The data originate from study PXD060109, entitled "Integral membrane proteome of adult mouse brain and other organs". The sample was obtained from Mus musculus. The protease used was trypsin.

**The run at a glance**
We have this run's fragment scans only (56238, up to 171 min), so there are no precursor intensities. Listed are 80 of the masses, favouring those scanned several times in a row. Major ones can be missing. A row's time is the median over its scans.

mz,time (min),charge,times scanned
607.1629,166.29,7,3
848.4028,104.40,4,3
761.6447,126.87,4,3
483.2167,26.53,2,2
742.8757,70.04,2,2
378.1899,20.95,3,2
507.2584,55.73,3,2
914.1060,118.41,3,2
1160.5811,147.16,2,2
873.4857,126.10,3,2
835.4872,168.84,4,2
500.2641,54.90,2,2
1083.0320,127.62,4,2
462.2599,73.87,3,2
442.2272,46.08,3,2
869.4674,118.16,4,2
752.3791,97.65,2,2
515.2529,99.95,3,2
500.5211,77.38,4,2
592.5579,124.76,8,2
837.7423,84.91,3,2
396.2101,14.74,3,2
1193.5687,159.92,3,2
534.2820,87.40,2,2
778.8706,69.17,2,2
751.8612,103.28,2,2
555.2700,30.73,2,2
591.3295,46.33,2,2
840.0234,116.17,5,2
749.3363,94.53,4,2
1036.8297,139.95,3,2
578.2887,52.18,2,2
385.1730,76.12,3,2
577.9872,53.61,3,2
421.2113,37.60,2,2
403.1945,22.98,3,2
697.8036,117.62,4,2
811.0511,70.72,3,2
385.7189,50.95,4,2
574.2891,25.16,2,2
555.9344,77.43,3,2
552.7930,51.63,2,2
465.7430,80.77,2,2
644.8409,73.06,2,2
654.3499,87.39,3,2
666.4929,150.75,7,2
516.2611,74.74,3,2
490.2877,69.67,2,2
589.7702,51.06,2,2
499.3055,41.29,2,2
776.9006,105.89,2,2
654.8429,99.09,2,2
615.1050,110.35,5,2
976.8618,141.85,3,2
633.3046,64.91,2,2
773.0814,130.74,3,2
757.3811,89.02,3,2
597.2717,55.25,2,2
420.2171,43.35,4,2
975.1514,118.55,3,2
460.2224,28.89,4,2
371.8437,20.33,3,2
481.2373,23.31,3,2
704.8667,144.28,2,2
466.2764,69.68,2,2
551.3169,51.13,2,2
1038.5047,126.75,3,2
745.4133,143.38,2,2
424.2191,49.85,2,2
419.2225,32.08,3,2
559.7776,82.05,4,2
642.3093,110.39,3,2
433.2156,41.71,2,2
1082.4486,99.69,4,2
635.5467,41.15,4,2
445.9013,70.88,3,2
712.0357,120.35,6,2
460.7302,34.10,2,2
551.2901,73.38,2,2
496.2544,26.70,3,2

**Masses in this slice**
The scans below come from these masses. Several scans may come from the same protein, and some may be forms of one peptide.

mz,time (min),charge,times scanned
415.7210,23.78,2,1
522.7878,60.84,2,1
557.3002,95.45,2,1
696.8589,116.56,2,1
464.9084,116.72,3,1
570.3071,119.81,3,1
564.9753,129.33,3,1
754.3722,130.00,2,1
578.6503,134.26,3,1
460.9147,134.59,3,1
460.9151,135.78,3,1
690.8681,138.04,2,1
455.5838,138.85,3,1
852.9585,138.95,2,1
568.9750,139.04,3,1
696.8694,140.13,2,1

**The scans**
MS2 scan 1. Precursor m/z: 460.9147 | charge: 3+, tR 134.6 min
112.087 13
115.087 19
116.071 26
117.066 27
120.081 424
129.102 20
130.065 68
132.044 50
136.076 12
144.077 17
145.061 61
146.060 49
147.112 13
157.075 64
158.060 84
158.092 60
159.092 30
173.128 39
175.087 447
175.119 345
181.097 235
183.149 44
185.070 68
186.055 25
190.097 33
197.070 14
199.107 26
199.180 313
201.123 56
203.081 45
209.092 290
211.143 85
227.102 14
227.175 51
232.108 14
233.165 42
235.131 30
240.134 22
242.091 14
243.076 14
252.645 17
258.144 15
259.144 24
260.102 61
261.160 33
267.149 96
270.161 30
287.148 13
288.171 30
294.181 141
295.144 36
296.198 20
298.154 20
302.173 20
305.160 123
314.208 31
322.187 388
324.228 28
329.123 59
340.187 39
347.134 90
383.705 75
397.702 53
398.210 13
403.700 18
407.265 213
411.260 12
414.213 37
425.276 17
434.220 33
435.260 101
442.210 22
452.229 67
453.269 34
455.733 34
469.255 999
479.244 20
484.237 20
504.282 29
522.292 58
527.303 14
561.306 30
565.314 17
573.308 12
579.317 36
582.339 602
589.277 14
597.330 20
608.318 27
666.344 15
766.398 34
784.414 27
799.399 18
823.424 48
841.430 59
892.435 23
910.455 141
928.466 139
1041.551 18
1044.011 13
Fragment assignments:
imm(R-NH3) 112.087
internal SG-CO 117.066
imm(F) 120.081
internal SG 145.061
y1-NH3 158.092
imm(W) 159.092
internal IS-CO 173.128
y1 175.119
internal PL-CO 183.149
a2 199.107
internal LI-CO 199.180
internal IS 201.123
b2-H2O 209.092
internal PL 211.143
b2 227.102
internal LI 227.175
internal GW[Oxidation]-CO 232.108
internal LF-CO 233.165
y3++ 235.131
internal ISG-H2O 240.134
internal ISG 258.144
internal GW[Oxidation] 260.102
internal LF 261.160
internal FF-CO 267.149
internal FF 295.144
internal LIS-H2O 296.198
y2-NH3 305.160
internal LIS 314.208
y2 322.187
internal PLI 324.228
internal SGW[Oxidation]-H2O 329.123
b3 340.187
internal SGW[Oxidation] 347.134
internal PLIS 411.260
a4 425.276
b4-H2O 435.260
y3-NH3 452.229
b4 453.269
y7-H2O++ 455.733
y3 469.255
b5-H2O 522.292
y4-NH3 565.314
b6-H2O 579.317
y4 582.339
y5 784.414
b7 799.399
y6 841.430
y7-H2O 910.455
y7 928.466
y8 1041.551
Best hit: EPLISGW[Oxidation]LFFR (90%)
From: Sarcoplasmic/endoplasmic reticulum calcium ATPase 1 (Atp2a1, Q8R429) (or a close relative)

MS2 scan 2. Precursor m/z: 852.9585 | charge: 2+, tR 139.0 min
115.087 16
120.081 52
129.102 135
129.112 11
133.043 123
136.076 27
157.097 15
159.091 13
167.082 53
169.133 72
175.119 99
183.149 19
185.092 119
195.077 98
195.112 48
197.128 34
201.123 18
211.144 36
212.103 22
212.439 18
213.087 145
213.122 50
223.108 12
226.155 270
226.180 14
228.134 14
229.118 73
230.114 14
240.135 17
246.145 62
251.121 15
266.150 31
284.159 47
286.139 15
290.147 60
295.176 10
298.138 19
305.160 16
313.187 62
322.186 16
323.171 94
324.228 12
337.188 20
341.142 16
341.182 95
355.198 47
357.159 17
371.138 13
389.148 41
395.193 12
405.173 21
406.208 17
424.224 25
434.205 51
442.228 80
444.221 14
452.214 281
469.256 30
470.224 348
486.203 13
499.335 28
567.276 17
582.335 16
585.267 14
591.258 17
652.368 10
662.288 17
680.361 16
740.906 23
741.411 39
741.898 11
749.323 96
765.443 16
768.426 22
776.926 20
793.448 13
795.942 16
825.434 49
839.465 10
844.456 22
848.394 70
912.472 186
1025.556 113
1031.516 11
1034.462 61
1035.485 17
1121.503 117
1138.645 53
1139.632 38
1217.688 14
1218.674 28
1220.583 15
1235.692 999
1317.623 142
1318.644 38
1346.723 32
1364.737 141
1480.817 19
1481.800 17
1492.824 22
Against scan 1, this peptide measures about 324.18 Da heavier. Shared peaks include that scan's y1, y2, y3 and y4.
Fragment assignments:
imm(F) 120.081
imm(R) 129.112
imm(W) 159.091
y1 175.119
internal PL-CO 183.149
a2 185.092
b2-H2O 195.077
internal IS 201.123
internal PL 211.144
b2 213.087
internal PK 226.155
y2-NH3 305.160
a3 313.187
y2 322.186
b3-H2O 323.171
internal PLI 324.228
internal PKE-H2O 337.188
b3 341.182
internal PKE 355.198
a4 442.228
internal ISGW 444.221
b4-H2O 452.214
y3 469.256
b4 470.224
b5 567.276
y4 582.335
a6 652.368
b6 680.361
y5 768.426
b7 793.448
y6 825.434
y7 912.472
y8 1025.556
y9 1138.645
y10-H2O 1217.688
y10 1235.692
y11-H2O 1346.723
y11 1364.737
y12 1492.824
Best hit: [Formyl]-SPKEPLISGWLFFR (75%) / S[Formyl]PKEPLISGWLFFR (10%)
These differ only in where the modification sits.
From: Sarcoplasmic/endoplasmic reticulum calcium ATPase 1 (Atp2a1, Q8R429)

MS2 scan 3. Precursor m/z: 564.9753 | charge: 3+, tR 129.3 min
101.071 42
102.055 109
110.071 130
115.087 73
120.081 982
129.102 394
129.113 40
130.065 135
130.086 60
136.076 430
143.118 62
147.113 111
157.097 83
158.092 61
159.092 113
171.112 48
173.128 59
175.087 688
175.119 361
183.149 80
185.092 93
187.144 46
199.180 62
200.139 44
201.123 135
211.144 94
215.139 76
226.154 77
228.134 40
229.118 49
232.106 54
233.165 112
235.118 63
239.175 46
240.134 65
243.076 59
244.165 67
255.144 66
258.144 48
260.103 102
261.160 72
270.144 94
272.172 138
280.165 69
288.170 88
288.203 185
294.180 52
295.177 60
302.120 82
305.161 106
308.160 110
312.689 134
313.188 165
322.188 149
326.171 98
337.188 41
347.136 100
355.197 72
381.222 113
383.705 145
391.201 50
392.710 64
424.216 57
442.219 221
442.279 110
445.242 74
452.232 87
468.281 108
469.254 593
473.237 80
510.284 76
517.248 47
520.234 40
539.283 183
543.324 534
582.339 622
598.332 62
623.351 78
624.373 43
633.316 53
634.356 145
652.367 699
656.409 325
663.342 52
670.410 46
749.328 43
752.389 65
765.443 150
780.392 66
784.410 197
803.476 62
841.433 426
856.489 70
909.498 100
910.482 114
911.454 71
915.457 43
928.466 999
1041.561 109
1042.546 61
Against scan 1, this peptide measures about 312.18 Da heavier. Shared peaks include that scan's y1, y2, y3, y4, y5, y6 and y7. Shifted by that mass: scan 1's b2 to 539.283 (b5 here), b3 to 652.367 (b6 here), b4 to 765.443 (b7 here).
Fragment assignments:
imm(E) 102.055
imm(F) 120.081
imm(R) 129.113
b3++ 157.097
y1-NH3 158.092
imm(W) 159.092
internal IS-CO 173.128
y1 175.119
internal PL-CO 183.149
b2 185.092
internal IS 201.123
internal PL 211.144
internal PK 226.154
internal GW[Oxidation]-CO 232.106
internal LF-CO 233.165
internal KE-H2O 240.134
internal KE 258.144
internal GW[Oxidation] 260.103
internal LF 261.160
b5++ 270.144
b3-H2O 295.177
y2-NH3 305.161
b3 313.188
y2 322.188
internal PKE-H2O 337.188
internal SGW[Oxidation] 347.136
internal PKE 355.197
y5++ 392.710
b4-H2O 424.216
y3-NH3 452.232
internal KEPL 468.281
y3 469.254
b5 539.283
y4 582.339
a6 624.373
b6-H2O 634.356
b6 652.367
b7 765.443
y5 784.410
y6 841.433
b9 909.498
y7 928.466
Best hit: SPKEPLISGW[Oxidation]LFFR (75%)
From: Sarcoplasmic/endoplasmic reticulum calcium ATPase 1 (Atp2a1, Q8R429), if the peptide is right

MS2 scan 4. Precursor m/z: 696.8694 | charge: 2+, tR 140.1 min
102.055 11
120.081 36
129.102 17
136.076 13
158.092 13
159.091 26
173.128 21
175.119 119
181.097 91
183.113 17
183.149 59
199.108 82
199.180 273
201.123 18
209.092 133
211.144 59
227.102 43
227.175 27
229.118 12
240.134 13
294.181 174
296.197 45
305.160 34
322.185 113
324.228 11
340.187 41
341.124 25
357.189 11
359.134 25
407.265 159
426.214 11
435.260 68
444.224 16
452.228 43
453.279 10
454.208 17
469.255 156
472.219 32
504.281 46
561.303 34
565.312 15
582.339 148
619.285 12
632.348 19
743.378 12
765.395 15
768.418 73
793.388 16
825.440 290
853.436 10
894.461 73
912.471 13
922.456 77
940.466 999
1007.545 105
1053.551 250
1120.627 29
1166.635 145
Compared with scan 1, this peptide measures about 12.00 Da heavier. The peaks in common include that scan's b2, b3, y1, y2, y3 and y4. Shifted by that mass: scan 1's y7 to 940.466, y8 to 1053.551.
Fragment assignments:
a1 102.055
imm(F) 120.081
y1-NH3 158.092
imm(W) 159.091
y1 175.119
internal PL-CO 183.149
a2 199.108
internal LI-CO 199.180
internal IS[Formyl]-CO 201.123
b2-H2O 209.092
internal PL 211.144
b2 227.102
internal LI 227.175
internal IS[Formyl] 229.118
y2-NH3 305.160
y2 322.185
internal PLI 324.228
b3 340.187
internal S[Formyl]GW-H2O 341.124
internal GWL 357.189
internal S[Formyl]GW 359.134
b4-H2O 435.260
y3-NH3 452.228
y3 469.255
internal IS[Formyl]GW 472.219
y4-NH3 565.312
y4 582.339
y10++ 632.348
y5 768.418
b7-H2O 793.388
y6 825.440
y7-H2O 922.456
y7 940.466
y8 1053.551
y9 1166.635
Best hit: EPLIS[Formyl]GWLFFR (90%)
From: Sarcoplasmic/endoplasmic reticulum calcium ATPase 1 (Atp2a1, Q8R429) (or a close relative)

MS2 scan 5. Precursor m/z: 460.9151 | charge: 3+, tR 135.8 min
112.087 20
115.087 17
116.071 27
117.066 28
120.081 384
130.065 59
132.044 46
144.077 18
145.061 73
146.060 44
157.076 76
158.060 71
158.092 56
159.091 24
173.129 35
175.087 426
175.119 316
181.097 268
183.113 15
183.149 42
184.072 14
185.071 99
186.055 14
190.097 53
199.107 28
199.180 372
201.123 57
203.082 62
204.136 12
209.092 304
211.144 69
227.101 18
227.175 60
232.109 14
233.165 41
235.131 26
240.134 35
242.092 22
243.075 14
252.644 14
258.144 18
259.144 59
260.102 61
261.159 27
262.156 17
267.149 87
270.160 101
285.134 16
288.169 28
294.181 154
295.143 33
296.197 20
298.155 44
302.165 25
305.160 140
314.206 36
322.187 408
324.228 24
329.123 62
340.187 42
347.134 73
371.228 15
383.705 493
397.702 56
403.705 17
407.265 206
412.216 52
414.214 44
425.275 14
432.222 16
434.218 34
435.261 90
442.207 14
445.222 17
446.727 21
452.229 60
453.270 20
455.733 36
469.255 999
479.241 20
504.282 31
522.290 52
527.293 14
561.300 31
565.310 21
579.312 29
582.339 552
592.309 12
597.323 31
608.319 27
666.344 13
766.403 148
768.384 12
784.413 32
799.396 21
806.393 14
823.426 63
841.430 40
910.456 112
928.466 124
The same precursor as scan 1. Recurring here: that scan's y1, y2, y3, y3++, y4, y5, y6 and y7.
Fragment assignments:
imm(R-NH3) 112.087
internal SG-CO 117.066
imm(F) 120.081
internal SG 145.061
y1-NH3 158.092
imm(W) 159.091
internal IS-CO 173.129
y1 175.119
internal IS-H2O 183.113
internal PL-CO 183.149
a2 199.107
internal LI-CO 199.180
internal IS 201.123
b2-H2O 209.092
internal PL 211.144
b2 227.101
internal LI 227.175
internal GW[Oxidation]-CO 232.109
internal LF-CO 233.165
y3++ 235.131
internal ISG-H2O 240.134
internal ISG 258.144
internal GW[Oxidation] 260.102
internal LF 261.159
internal FF-CO 267.149
internal FF 295.143
internal LIS-H2O 296.197
y2-NH3 305.160
internal LIS 314.206
y2 322.187
internal PLI 324.228
internal SGW[Oxidation]-H2O 329.123
b3 340.187
internal SGW[Oxidation] 347.134
internal LISG 371.228
a4 425.275
b4-H2O 435.261
y3-NH3 452.229
b4 453.270
y7-H2O++ 455.733
y3 469.255
b5-H2O 522.290
y4-NH3 565.310
b6-H2O 579.312
y4 582.339
b6 597.323
y5 784.413
b7 799.396
y6 841.430
y7-H2O 910.456
y7 928.466
Best hit: EPLISGW[Oxidation]LFFR (90%)
From: Sarcoplasmic/endoplasmic reticulum calcium ATPase 1 (Atp2a1, Q8R429) (or a close relative)

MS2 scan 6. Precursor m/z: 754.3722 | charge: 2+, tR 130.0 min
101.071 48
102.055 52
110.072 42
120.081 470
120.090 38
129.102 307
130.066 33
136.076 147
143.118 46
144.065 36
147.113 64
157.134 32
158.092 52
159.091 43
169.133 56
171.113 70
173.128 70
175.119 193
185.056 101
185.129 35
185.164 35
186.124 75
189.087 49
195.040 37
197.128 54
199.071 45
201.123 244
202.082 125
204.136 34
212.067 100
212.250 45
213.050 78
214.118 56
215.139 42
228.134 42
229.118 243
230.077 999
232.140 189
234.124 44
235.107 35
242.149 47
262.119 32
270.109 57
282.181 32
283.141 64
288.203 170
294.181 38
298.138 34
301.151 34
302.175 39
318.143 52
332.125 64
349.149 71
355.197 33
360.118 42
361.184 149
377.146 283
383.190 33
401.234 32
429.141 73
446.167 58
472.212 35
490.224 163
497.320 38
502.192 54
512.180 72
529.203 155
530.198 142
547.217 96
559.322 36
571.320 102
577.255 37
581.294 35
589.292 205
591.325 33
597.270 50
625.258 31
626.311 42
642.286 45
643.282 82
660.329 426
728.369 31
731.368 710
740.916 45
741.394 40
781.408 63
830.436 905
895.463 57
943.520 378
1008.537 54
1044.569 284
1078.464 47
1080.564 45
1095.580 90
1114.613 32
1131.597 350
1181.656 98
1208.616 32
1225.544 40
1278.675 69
Fragment assignments:
imm(E) 102.055
imm(F) 120.081
internal VA-CO 143.118
y1-NH3 158.092
internal VA 171.113
y1 175.119
internal ST 189.087
internal TI-H2O 197.128
internal VE-CO 201.123
a2 202.082
b2-H2O 212.067
b2-NH3 213.050
internal TI 215.139
internal VE 229.118
b2 230.077
y2 232.140
internal NF-CO 234.124
internal FS 235.107
internal VAA 242.149
internal NF 262.119
a3 349.149
b3-NH3 360.118
y3 361.184
b3 377.146
b4-H2O 446.167
y4-H2O 472.212
y4 490.224
b5-H2O 547.217
y5 589.292
y6 660.329
y7 731.368
y8 830.436
y9 943.520
y10 1044.569
y11 1131.597
y12 1278.675
Best hit: DNFSTIVAAVEEGR (99%)
From: Sarcoplasmic/endoplasmic reticulum calcium ATPase 1 (Atp2a1, Q8R429) (or a close relative)

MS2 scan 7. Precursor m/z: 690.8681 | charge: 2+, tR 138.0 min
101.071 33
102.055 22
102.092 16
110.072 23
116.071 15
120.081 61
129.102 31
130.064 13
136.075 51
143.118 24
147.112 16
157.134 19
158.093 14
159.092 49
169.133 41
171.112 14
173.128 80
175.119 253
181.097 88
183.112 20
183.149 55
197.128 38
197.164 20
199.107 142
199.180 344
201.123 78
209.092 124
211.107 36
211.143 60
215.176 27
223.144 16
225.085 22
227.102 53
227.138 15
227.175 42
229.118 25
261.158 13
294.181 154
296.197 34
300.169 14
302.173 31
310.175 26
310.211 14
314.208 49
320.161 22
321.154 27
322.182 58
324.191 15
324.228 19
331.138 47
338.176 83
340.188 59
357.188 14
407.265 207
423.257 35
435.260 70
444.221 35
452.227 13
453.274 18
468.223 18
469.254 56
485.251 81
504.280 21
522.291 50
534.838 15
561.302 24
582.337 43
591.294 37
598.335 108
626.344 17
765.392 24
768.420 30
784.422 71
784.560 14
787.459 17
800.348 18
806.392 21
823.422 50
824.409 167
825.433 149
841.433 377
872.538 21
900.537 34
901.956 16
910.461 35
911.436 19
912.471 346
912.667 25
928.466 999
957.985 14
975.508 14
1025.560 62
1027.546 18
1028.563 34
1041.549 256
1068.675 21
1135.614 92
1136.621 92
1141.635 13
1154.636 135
Fragment assignments: -
Best hit: unknown

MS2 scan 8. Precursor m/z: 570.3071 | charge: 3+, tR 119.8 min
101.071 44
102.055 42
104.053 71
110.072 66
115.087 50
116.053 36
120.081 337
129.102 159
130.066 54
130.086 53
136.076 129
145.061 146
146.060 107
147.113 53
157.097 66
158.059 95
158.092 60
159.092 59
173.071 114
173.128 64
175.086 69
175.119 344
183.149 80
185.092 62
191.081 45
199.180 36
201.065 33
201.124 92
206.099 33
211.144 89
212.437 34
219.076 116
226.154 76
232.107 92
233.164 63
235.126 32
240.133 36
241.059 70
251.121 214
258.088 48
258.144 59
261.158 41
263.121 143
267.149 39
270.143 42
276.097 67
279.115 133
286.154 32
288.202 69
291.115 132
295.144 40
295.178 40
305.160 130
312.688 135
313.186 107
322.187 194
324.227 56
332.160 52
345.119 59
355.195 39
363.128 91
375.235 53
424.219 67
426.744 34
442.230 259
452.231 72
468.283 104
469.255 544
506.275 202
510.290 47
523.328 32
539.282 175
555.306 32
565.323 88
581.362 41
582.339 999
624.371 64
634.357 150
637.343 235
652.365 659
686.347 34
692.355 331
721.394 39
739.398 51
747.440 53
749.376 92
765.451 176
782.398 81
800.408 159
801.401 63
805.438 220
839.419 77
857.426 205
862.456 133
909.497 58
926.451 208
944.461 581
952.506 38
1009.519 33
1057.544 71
Against scan 4, this peptide measures about 316.18 Da heavier. The peaks in common include scan 4's y1, y2, y3 and y4.
Fragment assignments:
imm(E) 102.055
imm(F) 120.081
internal SG 145.061
b3++ 157.097
y1-NH3 158.092
imm(W) 159.092
internal IS-CO 173.128
y1 175.119
internal PL-CO 183.149
b2 185.092
internal IS 201.124
internal PL 211.144
internal PK 226.154
internal LF-CO 233.164
internal KE-H2O 240.133
internal KE 258.144
internal LF 261.158
internal FF-CO 267.149
b5++ 270.143
internal GW[Dioxidation] 276.097
internal FF 295.144
b3-H2O 295.178
y2-NH3 305.160
b3 313.186
y2 322.187
internal PLI 324.227
internal W[Dioxidation]L 332.160
internal SGW[Dioxidation]-H2O 345.119
internal PKE 355.195
internal SGW[Dioxidation] 363.128
b4-H2O 424.219
b8++ 426.744
b4 442.230
y3-NH3 452.231
internal KEPL 468.283
y3 469.255
b5 539.282
y4 582.339
a6 624.371
b6 652.365
internal PLISGW[Dioxidation] 686.347
b7-H2O 747.440
b7 765.451
y5 800.408
y6 857.426
b9 909.497
y7-H2O 926.451
y7 944.461
y8 1057.544
Best hit: SPKEPLISGW[Dioxidation]LFFR (90%)
From: Sarcoplasmic/endoplasmic reticulum calcium ATPase 1 (Atp2a1, Q8R429)

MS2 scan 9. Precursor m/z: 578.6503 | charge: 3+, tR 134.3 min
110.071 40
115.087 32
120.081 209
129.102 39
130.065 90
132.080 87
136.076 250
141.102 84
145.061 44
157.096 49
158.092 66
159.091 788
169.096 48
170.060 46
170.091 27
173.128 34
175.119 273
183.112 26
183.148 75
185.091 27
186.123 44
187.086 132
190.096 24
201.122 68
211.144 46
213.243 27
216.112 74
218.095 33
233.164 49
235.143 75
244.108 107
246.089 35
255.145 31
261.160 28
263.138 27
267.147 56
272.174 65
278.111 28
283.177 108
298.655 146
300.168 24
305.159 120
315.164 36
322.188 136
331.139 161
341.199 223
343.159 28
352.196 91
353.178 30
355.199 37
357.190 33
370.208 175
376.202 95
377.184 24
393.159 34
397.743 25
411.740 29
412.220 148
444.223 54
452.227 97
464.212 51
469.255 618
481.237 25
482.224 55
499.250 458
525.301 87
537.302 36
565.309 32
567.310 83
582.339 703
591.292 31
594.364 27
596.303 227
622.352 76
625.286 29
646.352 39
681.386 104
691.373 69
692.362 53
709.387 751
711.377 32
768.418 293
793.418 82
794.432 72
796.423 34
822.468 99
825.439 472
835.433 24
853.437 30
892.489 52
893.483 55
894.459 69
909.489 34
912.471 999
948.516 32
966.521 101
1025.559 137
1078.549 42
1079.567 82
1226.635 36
Relative to scan 8, the neutral mass is about 25.03 Da heavier. Shared peaks include that scan's y1, y2, y3 and y4. Shifted by that mass: scan 8's y5 to 825.439 (y6 here).
Fragment assignments:
imm(F) 120.081
b1 145.061
y1-NH3 158.092
imm(W) 159.091
internal IS-CO 173.128
y1 175.119
internal IS-H2O 183.112
internal PL-CO 183.148
internal IS 201.122
internal PL 211.144
internal GW-CO 216.112
internal LF-CO 233.164
internal GW 244.108
internal LF 261.160
internal WL-CO 272.174
b5++ 298.655
internal WL 300.168
y2-NH3 305.159
y2 322.188
internal SGW 331.139
b3-H2O 352.196
b3-NH3 353.178
b6++ 355.199
internal GWL 357.190
b3 370.208
y5-NH3++ 376.202
b7++ 411.740
internal ISGW 444.223
y3-NH3 452.227
y3 469.255
b4-H2O 481.237
b4-NH3 482.224
b4 499.250
y4-NH3 565.309
y4 582.339
b5 596.303
b6-H2O 691.373
b6-NH3 692.362
b6 709.387
y5 768.418
b7 822.468
y6 825.439
y7-H2O 894.459
y7 912.471
b9-H2O 948.516
b9 966.521
y8 1025.559
Best hit: [Carbamidomethyl]-SPKEPLISGWLFFR (50%) / SPK[Carbamidomethyl]EPLISGWLFFR (25%)
These differ only in where the modification sits.
From: Sarcoplasmic/endoplasmic reticulum calcium ATPase 1 (Atp2a1, Q8R429), if the peptide is right

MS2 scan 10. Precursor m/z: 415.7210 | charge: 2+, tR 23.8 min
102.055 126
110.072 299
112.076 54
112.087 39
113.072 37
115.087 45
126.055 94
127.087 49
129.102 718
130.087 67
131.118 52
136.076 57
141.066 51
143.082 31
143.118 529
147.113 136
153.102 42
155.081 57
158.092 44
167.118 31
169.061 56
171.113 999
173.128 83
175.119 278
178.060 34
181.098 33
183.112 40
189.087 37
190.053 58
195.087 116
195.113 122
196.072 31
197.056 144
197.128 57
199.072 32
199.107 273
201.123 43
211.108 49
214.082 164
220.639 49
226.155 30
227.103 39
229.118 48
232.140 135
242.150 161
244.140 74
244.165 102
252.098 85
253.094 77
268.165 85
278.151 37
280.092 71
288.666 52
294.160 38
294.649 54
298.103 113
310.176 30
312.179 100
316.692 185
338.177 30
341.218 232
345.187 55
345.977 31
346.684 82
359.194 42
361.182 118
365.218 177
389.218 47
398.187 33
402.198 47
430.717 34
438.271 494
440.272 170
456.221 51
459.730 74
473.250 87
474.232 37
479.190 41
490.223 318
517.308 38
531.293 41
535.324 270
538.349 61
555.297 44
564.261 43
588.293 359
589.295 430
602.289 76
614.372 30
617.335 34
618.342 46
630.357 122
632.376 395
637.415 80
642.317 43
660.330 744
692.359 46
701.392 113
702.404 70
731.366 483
Relative to scan 6, this peptide measures about 677.30 Da lighter. Shared peaks include scan 6's y1, y2, y3, y4, y5, y6 and y7.
Fragment assignments:
imm(E) 102.055
imm(R-NH3) 112.087
a2 143.118
b2-H2O 153.102
y1-NH3 158.092
b2 171.113
y1 175.119
y2 232.140
b3 242.150
b4 341.218
y3 361.182
y4 490.223
y5 589.295
y6-H2O 642.317
y6 660.330
y7 731.366
Best hit: VAAVEEGR (99%)
From: Sarcoplasmic/endoplasmic reticulum calcium ATPase 1 (Atp2a1, Q8R429) (or a close relative)

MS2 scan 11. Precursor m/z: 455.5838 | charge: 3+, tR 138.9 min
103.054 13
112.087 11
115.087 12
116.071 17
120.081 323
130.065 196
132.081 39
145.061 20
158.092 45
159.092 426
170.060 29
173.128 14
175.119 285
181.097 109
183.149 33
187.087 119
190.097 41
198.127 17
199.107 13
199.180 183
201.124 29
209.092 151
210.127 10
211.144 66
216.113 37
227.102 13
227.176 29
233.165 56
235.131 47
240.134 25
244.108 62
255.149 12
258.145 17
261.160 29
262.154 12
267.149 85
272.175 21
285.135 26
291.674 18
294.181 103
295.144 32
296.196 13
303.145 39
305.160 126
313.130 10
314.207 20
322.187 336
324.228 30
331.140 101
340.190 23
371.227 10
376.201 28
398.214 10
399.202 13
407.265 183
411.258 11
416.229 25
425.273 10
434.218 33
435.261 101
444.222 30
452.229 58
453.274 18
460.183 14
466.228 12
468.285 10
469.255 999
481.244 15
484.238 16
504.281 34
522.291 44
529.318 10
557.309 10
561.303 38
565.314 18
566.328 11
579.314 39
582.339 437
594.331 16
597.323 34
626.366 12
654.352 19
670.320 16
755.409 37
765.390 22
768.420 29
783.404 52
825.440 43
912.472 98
Compared with scan 1, the neutral mass is about 15.99 Da lighter. The peaks in common include scan 1's b2, b3, b4, y1, y2, y3, y3++ and y4. Shifted by that mass: scan 1's b7 to 783.404, y5 to 768.420, y6 to 825.440, y7 to 912.472.
Fragment assignments:
imm(R-NH3) 112.087
imm(F) 120.081
internal SG 145.061
y1-NH3 158.092
imm(W) 159.092
internal IS-CO 173.128
y1 175.119
internal PL-CO 183.149
a2 199.107
internal LI-CO 199.180
internal IS 201.124
b2-H2O 209.092
internal PL 211.144
internal GW-CO 216.113
b2 227.102
internal LI 227.176
internal LF-CO 233.165
y3++ 235.131
internal ISG-H2O 240.134
internal GW 244.108
internal ISG 258.145
internal LF 261.160
internal FF-CO 267.149
y4++ 291.674
internal FF 295.144
internal LIS-H2O 296.196
y2-NH3 305.160
internal SGW-H2O 313.130
internal LIS 314.207
y2 322.187
internal PLI 324.228
internal SGW 331.140
b3 340.190
internal LISG 371.227
y5-NH3++ 376.201
internal PLIS 411.258
a4 425.273
b4-H2O 435.261
internal ISGW 444.222
y3-NH3 452.229
b4 453.274
internal PLISG 468.285
y3 469.255
y8-H2O++ 504.281
b5-H2O 522.291
y4-NH3 565.314
b6-H2O 579.314
y4 582.339
b6 597.323
a7 755.409
b7-H2O 765.390
y5 768.420
b7 783.404
y6 825.440
y7 912.472
Best hit: EPLISGWLFFR (99%)
From: Sarcoplasmic/endoplasmic reticulum calcium ATPase 1 (Atp2a1, Q8R429) (or a close relative)

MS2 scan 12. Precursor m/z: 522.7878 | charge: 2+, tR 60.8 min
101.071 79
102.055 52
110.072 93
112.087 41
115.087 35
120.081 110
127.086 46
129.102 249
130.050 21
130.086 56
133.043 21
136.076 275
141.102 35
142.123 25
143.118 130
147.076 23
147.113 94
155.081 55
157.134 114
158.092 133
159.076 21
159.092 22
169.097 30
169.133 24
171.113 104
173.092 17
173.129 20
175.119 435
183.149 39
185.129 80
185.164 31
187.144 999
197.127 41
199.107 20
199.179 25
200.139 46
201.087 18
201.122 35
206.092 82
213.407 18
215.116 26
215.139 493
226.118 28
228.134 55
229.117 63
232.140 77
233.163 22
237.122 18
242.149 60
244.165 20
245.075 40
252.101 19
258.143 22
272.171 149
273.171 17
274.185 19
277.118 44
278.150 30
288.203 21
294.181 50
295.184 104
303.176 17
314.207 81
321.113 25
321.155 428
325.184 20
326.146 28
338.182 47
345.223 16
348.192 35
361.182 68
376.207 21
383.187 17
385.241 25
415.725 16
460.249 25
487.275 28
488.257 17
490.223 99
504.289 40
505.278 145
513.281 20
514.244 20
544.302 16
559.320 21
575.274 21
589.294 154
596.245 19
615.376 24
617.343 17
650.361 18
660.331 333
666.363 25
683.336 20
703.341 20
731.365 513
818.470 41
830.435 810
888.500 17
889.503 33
Relative to scan 10, the neutral mass is about 214.13 Da heavier. Shared peaks include scan 10's y1, y2, y3, y4, y5, y6 and y7. Moved by the same mass: scan 10's b2 to 385.241 (b4 here).
Fragment assignments:
imm(E) 102.055
imm(R-NH3) 112.087
internal VA-CO 143.118
y1-NH3 158.092
internal VA 171.113
y1 175.119
a2 187.144
b2-H2O 197.127
internal VE-CO 201.122
y2-NH3 215.116
b2 215.139
internal VE 229.117
y2 232.140
internal VAA 242.149
b3 314.207
y3 361.182
b4 385.241
y8++ 415.725
y4 490.223
y5 589.294
y6 660.331
y7 731.365
y8 830.435
Best hit: TIVAAVEEGR (99%)
From: Sarcoplasmic/endoplasmic reticulum calcium ATPase 1 (Atp2a1, Q8R429) (or a close relative)

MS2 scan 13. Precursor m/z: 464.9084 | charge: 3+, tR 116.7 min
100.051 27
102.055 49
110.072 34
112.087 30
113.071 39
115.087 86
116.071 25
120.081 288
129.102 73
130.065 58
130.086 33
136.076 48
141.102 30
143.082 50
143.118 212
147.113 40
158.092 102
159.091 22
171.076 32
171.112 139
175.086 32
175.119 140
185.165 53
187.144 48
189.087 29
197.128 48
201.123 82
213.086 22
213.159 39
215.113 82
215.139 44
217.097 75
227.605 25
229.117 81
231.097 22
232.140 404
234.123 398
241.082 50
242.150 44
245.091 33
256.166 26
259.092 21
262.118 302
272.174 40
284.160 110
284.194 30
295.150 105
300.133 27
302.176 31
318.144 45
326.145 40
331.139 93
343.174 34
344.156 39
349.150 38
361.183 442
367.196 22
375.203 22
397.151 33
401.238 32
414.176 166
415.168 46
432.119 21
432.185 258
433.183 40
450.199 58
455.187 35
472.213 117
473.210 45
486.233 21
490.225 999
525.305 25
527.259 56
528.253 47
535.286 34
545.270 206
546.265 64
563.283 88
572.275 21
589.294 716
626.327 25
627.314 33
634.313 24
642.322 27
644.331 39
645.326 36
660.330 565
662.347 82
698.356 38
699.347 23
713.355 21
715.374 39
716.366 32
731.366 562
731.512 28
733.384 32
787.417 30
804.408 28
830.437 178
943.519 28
Compared with scan 6, the neutral mass is about 115.03 Da lighter. Shared peaks include scan 6's y2, y3, y4, y5, y6, y7, y8 and y9. Shifted by that mass: scan 6's b3 to 262.118 (b2 here).
Fragment assignments:
imm(E) 102.055
imm(R-NH3) 112.087
internal AA-CO 115.087
imm(F) 120.081
internal AA 143.082
internal VA-CO 143.118
y1-NH3 158.092
internal ST-H2O 171.076
internal VA 171.112
y1 175.119
internal IV-CO 185.165
internal TI-CO 187.144
internal ST 189.087
internal TI-H2O 197.128
internal VE-CO 201.123
internal IV 213.159
y2-NH3 215.113
internal TI 215.139
internal VE 229.117
internal EE-CO 231.097
y2 232.140
a2 234.123
internal EE-H2O 241.082
internal VAA 242.150
b2-NH3 245.091
internal EE 259.092
b2 262.118
y5++ 295.150
b3-H2O 331.139
y3-H2O 343.174
y3-NH3 344.156
b3 349.150
y3 361.183
internal STIV 401.238
b4-H2O 432.185
b4 450.199
y4-H2O 472.213
y4 490.225
a5 535.286
b5-H2O 545.270
b5 563.283
y5 589.294
y6-H2O 642.322
b6-NH3 645.326
y6 660.330
b6 662.347
y7-H2O 713.355
b7-H2O 715.374
b7-NH3 716.366
y7 731.366
b7 733.384
y8 830.437
y9 943.519
Best hit: NFSTIVAAVEEGR (99%)
From: Sarcoplasmic/endoplasmic reticulum calcium ATPase 1 (Atp2a1, Q8R429) (or a close relative)

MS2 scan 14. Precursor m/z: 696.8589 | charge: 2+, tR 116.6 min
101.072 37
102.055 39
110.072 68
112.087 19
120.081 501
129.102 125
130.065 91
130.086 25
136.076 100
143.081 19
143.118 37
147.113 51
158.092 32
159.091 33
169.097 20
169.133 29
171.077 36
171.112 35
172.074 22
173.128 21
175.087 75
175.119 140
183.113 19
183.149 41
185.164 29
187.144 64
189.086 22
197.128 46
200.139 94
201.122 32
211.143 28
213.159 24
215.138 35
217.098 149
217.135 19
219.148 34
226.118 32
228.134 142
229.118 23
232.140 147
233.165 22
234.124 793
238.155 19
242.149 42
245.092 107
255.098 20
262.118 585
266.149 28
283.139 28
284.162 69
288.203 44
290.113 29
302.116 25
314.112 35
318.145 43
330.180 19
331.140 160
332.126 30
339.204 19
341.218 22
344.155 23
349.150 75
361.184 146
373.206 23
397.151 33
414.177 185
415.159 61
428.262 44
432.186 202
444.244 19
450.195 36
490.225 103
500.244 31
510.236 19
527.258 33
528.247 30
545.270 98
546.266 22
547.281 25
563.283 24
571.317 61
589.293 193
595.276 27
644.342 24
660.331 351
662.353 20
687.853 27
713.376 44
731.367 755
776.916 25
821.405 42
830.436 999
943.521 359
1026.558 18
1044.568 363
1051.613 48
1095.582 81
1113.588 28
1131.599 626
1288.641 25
The same neutral mass as scan 13, at another charge and at about the same time. Shared peaks include that scan's y2, y3, y4, y5, y6, y7, y8 and y9.
Fragment assignments:
imm(E) 102.055
imm(R-NH3) 112.087
imm(F) 120.081
internal AA 143.081
internal VA-CO 143.118
y1-NH3 158.092
internal ST-H2O 171.077
internal VA 171.112
y1 175.119
internal IV-CO 185.164
internal TI-CO 187.144
internal ST 189.086
internal TI-H2O 197.128
internal VE-CO 201.122
internal IV 213.159
internal TI 215.138
internal VE 229.118
y2 232.140
a2 234.124
internal VAA 242.149
b2-NH3 245.092
b2 262.118
b3-H2O 331.140
b3-NH3 332.126
internal VAAV 341.218
y3-NH3 344.155
b3 349.150
y3 361.184
b4-H2O 432.186
b4 450.195
y4 490.225
b5-H2O 545.270
b5 563.283
y5 589.293
b6-H2O 644.342
y6 660.331
b6 662.353
p-H2O++ 687.853
y7 731.367
y8 830.436
y9 943.521
y10-H2O 1026.558
y10 1044.568
y11-H2O 1113.588
y11 1131.599
Best hit: NFSTIVAAVEEGR (99%)
From: Sarcoplasmic/endoplasmic reticulum calcium ATPase 1 (Atp2a1, Q8R429) (or a close relative)

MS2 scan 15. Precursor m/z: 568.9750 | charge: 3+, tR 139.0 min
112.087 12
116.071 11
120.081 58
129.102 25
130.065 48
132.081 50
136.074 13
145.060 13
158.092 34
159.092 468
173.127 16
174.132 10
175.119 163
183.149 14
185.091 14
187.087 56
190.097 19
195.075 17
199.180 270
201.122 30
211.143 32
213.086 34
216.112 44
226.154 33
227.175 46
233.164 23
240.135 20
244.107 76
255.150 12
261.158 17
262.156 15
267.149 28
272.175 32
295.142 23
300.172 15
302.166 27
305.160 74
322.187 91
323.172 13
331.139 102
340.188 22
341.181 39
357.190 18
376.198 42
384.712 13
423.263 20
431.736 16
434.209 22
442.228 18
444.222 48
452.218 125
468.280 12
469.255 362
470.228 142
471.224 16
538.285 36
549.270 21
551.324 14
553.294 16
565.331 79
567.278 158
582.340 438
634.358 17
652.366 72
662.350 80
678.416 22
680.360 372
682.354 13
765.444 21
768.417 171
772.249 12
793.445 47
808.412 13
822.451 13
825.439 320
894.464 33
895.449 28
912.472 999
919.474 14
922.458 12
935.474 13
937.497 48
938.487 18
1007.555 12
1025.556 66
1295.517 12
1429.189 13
Compared with scan 4, this peptide measures about 312.18 Da heavier. Shared peaks include that scan's y1, y2, y3, y4, y5 and y6.
Fragment assignments:
imm(R-NH3) 112.087
imm(F) 120.081
internal SG 145.060
y1-NH3 158.092
imm(W) 159.092
internal IS-CO 173.127
y1 175.119
internal PL-CO 183.149
a2 185.091
b2-H2O 195.075
internal LI-CO 199.180
internal IS 201.122
internal PL 211.143
b2 213.086
internal GW-CO 216.112
internal PK 226.154
internal LI 227.175
internal LF-CO 233.164
internal GW 244.107
internal LF 261.158
internal FF-CO 267.149
internal WL-CO 272.175
internal FF 295.142
internal WL 300.172
y2-NH3 305.160
y2 322.187
b3-H2O 323.172
internal SGW 331.139
internal EPL 340.188
b3 341.181
internal GWL 357.190
y5-NH3++ 376.198
y5++ 384.712
b8-H2O++ 431.736
a4 442.228
internal ISGW 444.222
b4-H2O 452.218
internal KEPL 468.280
y3 469.255
b4 470.228
b5-H2O 549.270
internal PKEPL 565.331
b5 567.278
y4 582.340
a6 652.366
b6-H2O 662.350
internal PKEPLI 678.416
b6 680.360
a7 765.444
y5 768.417
b7 793.445
y6-NH3 808.412
y6 825.439
y7-H2O 894.464
y7-NH3 895.449
y7 912.472
b9 937.497
y8 1025.556
Best hit: [Formyl]-SPKEPLISGWLFFR (85%)
From: Sarcoplasmic/endoplasmic reticulum calcium ATPase 1 (Atp2a1, Q8R429)

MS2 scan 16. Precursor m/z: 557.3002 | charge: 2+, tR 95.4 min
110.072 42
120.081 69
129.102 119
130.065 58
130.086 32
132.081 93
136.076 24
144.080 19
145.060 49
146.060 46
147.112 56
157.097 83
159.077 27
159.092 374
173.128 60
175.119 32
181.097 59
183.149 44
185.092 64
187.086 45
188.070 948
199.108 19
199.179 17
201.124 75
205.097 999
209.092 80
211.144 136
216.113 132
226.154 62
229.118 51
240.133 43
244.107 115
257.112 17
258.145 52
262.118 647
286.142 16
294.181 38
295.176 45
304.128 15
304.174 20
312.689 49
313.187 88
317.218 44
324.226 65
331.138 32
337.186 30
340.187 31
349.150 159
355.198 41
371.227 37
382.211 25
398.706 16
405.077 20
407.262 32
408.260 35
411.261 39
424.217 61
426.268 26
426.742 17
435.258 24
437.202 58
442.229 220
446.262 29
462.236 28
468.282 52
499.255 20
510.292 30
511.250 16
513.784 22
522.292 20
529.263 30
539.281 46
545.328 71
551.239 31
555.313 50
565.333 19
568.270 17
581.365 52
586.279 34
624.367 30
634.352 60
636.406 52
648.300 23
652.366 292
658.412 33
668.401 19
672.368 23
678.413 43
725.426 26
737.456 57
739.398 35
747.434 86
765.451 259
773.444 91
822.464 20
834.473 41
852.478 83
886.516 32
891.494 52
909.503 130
Relative to scan 8, this peptide measures about 595.31 Da lighter. Shared peaks include that scan's b2, b3, b4, b5, b6, b7, b8++ and b9. Shifted by that mass: that scan's y5 to 205.097 (y1 here), y6 to 262.118 (y2 here), y7 to 349.150 (y3 here), y8 to 462.236 (y4 here).
Fragment assignments:
internal SG 145.060
a2 157.097
imm(W) 159.092
internal IS-CO 173.128
internal PL-CO 183.149
b2 185.092
y1-H2O 187.086
internal IS 201.124
y1 205.097
internal PL 211.144
internal PK 226.154
internal KE-H2O 240.133
y2-H2O 244.107
internal KE 258.145
y2 262.118
b3-H2O 295.176
b3 313.187
internal PLI 324.226
y3-H2O 331.138
internal PKE-H2O 337.186
internal EPL 340.187
y3 349.150
internal PKE 355.198
internal LISG 371.227
internal PLIS 411.261
b4-H2O 424.217
b8++ 426.742
b4 442.229
y4 462.236
internal KEPL 468.282
y9++ 513.784
b5 539.281
internal PKEPL 565.333
a6 624.367
b6-H2O 634.352
b6 652.366
y6 672.368
internal PKEPLI 678.413
a7 737.456
b7-H2O 747.434
b7 765.451
b8-H2O 834.473
b8 852.478
b9-H2O 891.494
b9 909.503
Best hit: SPKEPLISGW (99%)
From: Sarcoplasmic/endoplasmic reticulum calcium ATPase 1 (Atp2a1, Q8R429)

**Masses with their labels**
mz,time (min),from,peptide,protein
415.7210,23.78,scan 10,VAAVEEGR,Atp2a1 (or a close relative)
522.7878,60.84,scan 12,TIVAAVEEGR,Atp2a1 (or a close relative)
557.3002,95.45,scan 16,SPKEPLISGW,Atp2a1
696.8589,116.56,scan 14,NFSTIVAAVEEGR,Atp2a1 (or a close relative)
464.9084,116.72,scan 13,NFSTIVAAVEEGR,Atp2a1 (or a close relative)
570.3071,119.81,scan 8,SPKEPLISGW[Dioxidation]LFFR,Atp2a1
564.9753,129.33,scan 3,SPKEPLISGW[Oxidation]LFFR (uncertain),"Atp2a1, if the peptide is right"
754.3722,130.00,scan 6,DNFSTIVAAVEEGR,Atp2a1 (or a close relative)
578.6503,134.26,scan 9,[Carbamidomethyl]-SPKEPLISGWLFFR (uncertain),"Atp2a1, if the peptide is right"
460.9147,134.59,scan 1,EPLISGW[Oxidation]LFFR,Atp2a1 (or a close relative)
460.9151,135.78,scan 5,EPLISGW[Oxidation]LFFR,Atp2a1 (or a close relative)
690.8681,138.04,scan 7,unlabelled,-
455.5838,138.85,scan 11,EPLISGWLFFR,Atp2a1 (or a close relative)
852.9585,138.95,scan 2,[Formyl]-SPKEPLISGWLFFR (site uncertain),Atp2a1
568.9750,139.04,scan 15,[Formyl]-SPKEPLISGWLFFR,Atp2a1
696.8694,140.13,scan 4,EPLIS[Formyl]GWLFFR,Atp2a1 (or a close relative)

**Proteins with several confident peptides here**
- Scans 1, 2, 4, 5, 6, 8, 10, 11, 12, 13, 14, 15 and 16: 7 peptides of Sarcoplasmic/endoplasmic reticulum calcium ATPase 1 (Atp2a1, Q8R429). These scans cover residues 738-751 and 823-836 of its 994 residues. 5 of the peptides could also come from a close relative. Scans 3 and 9 may belong here too.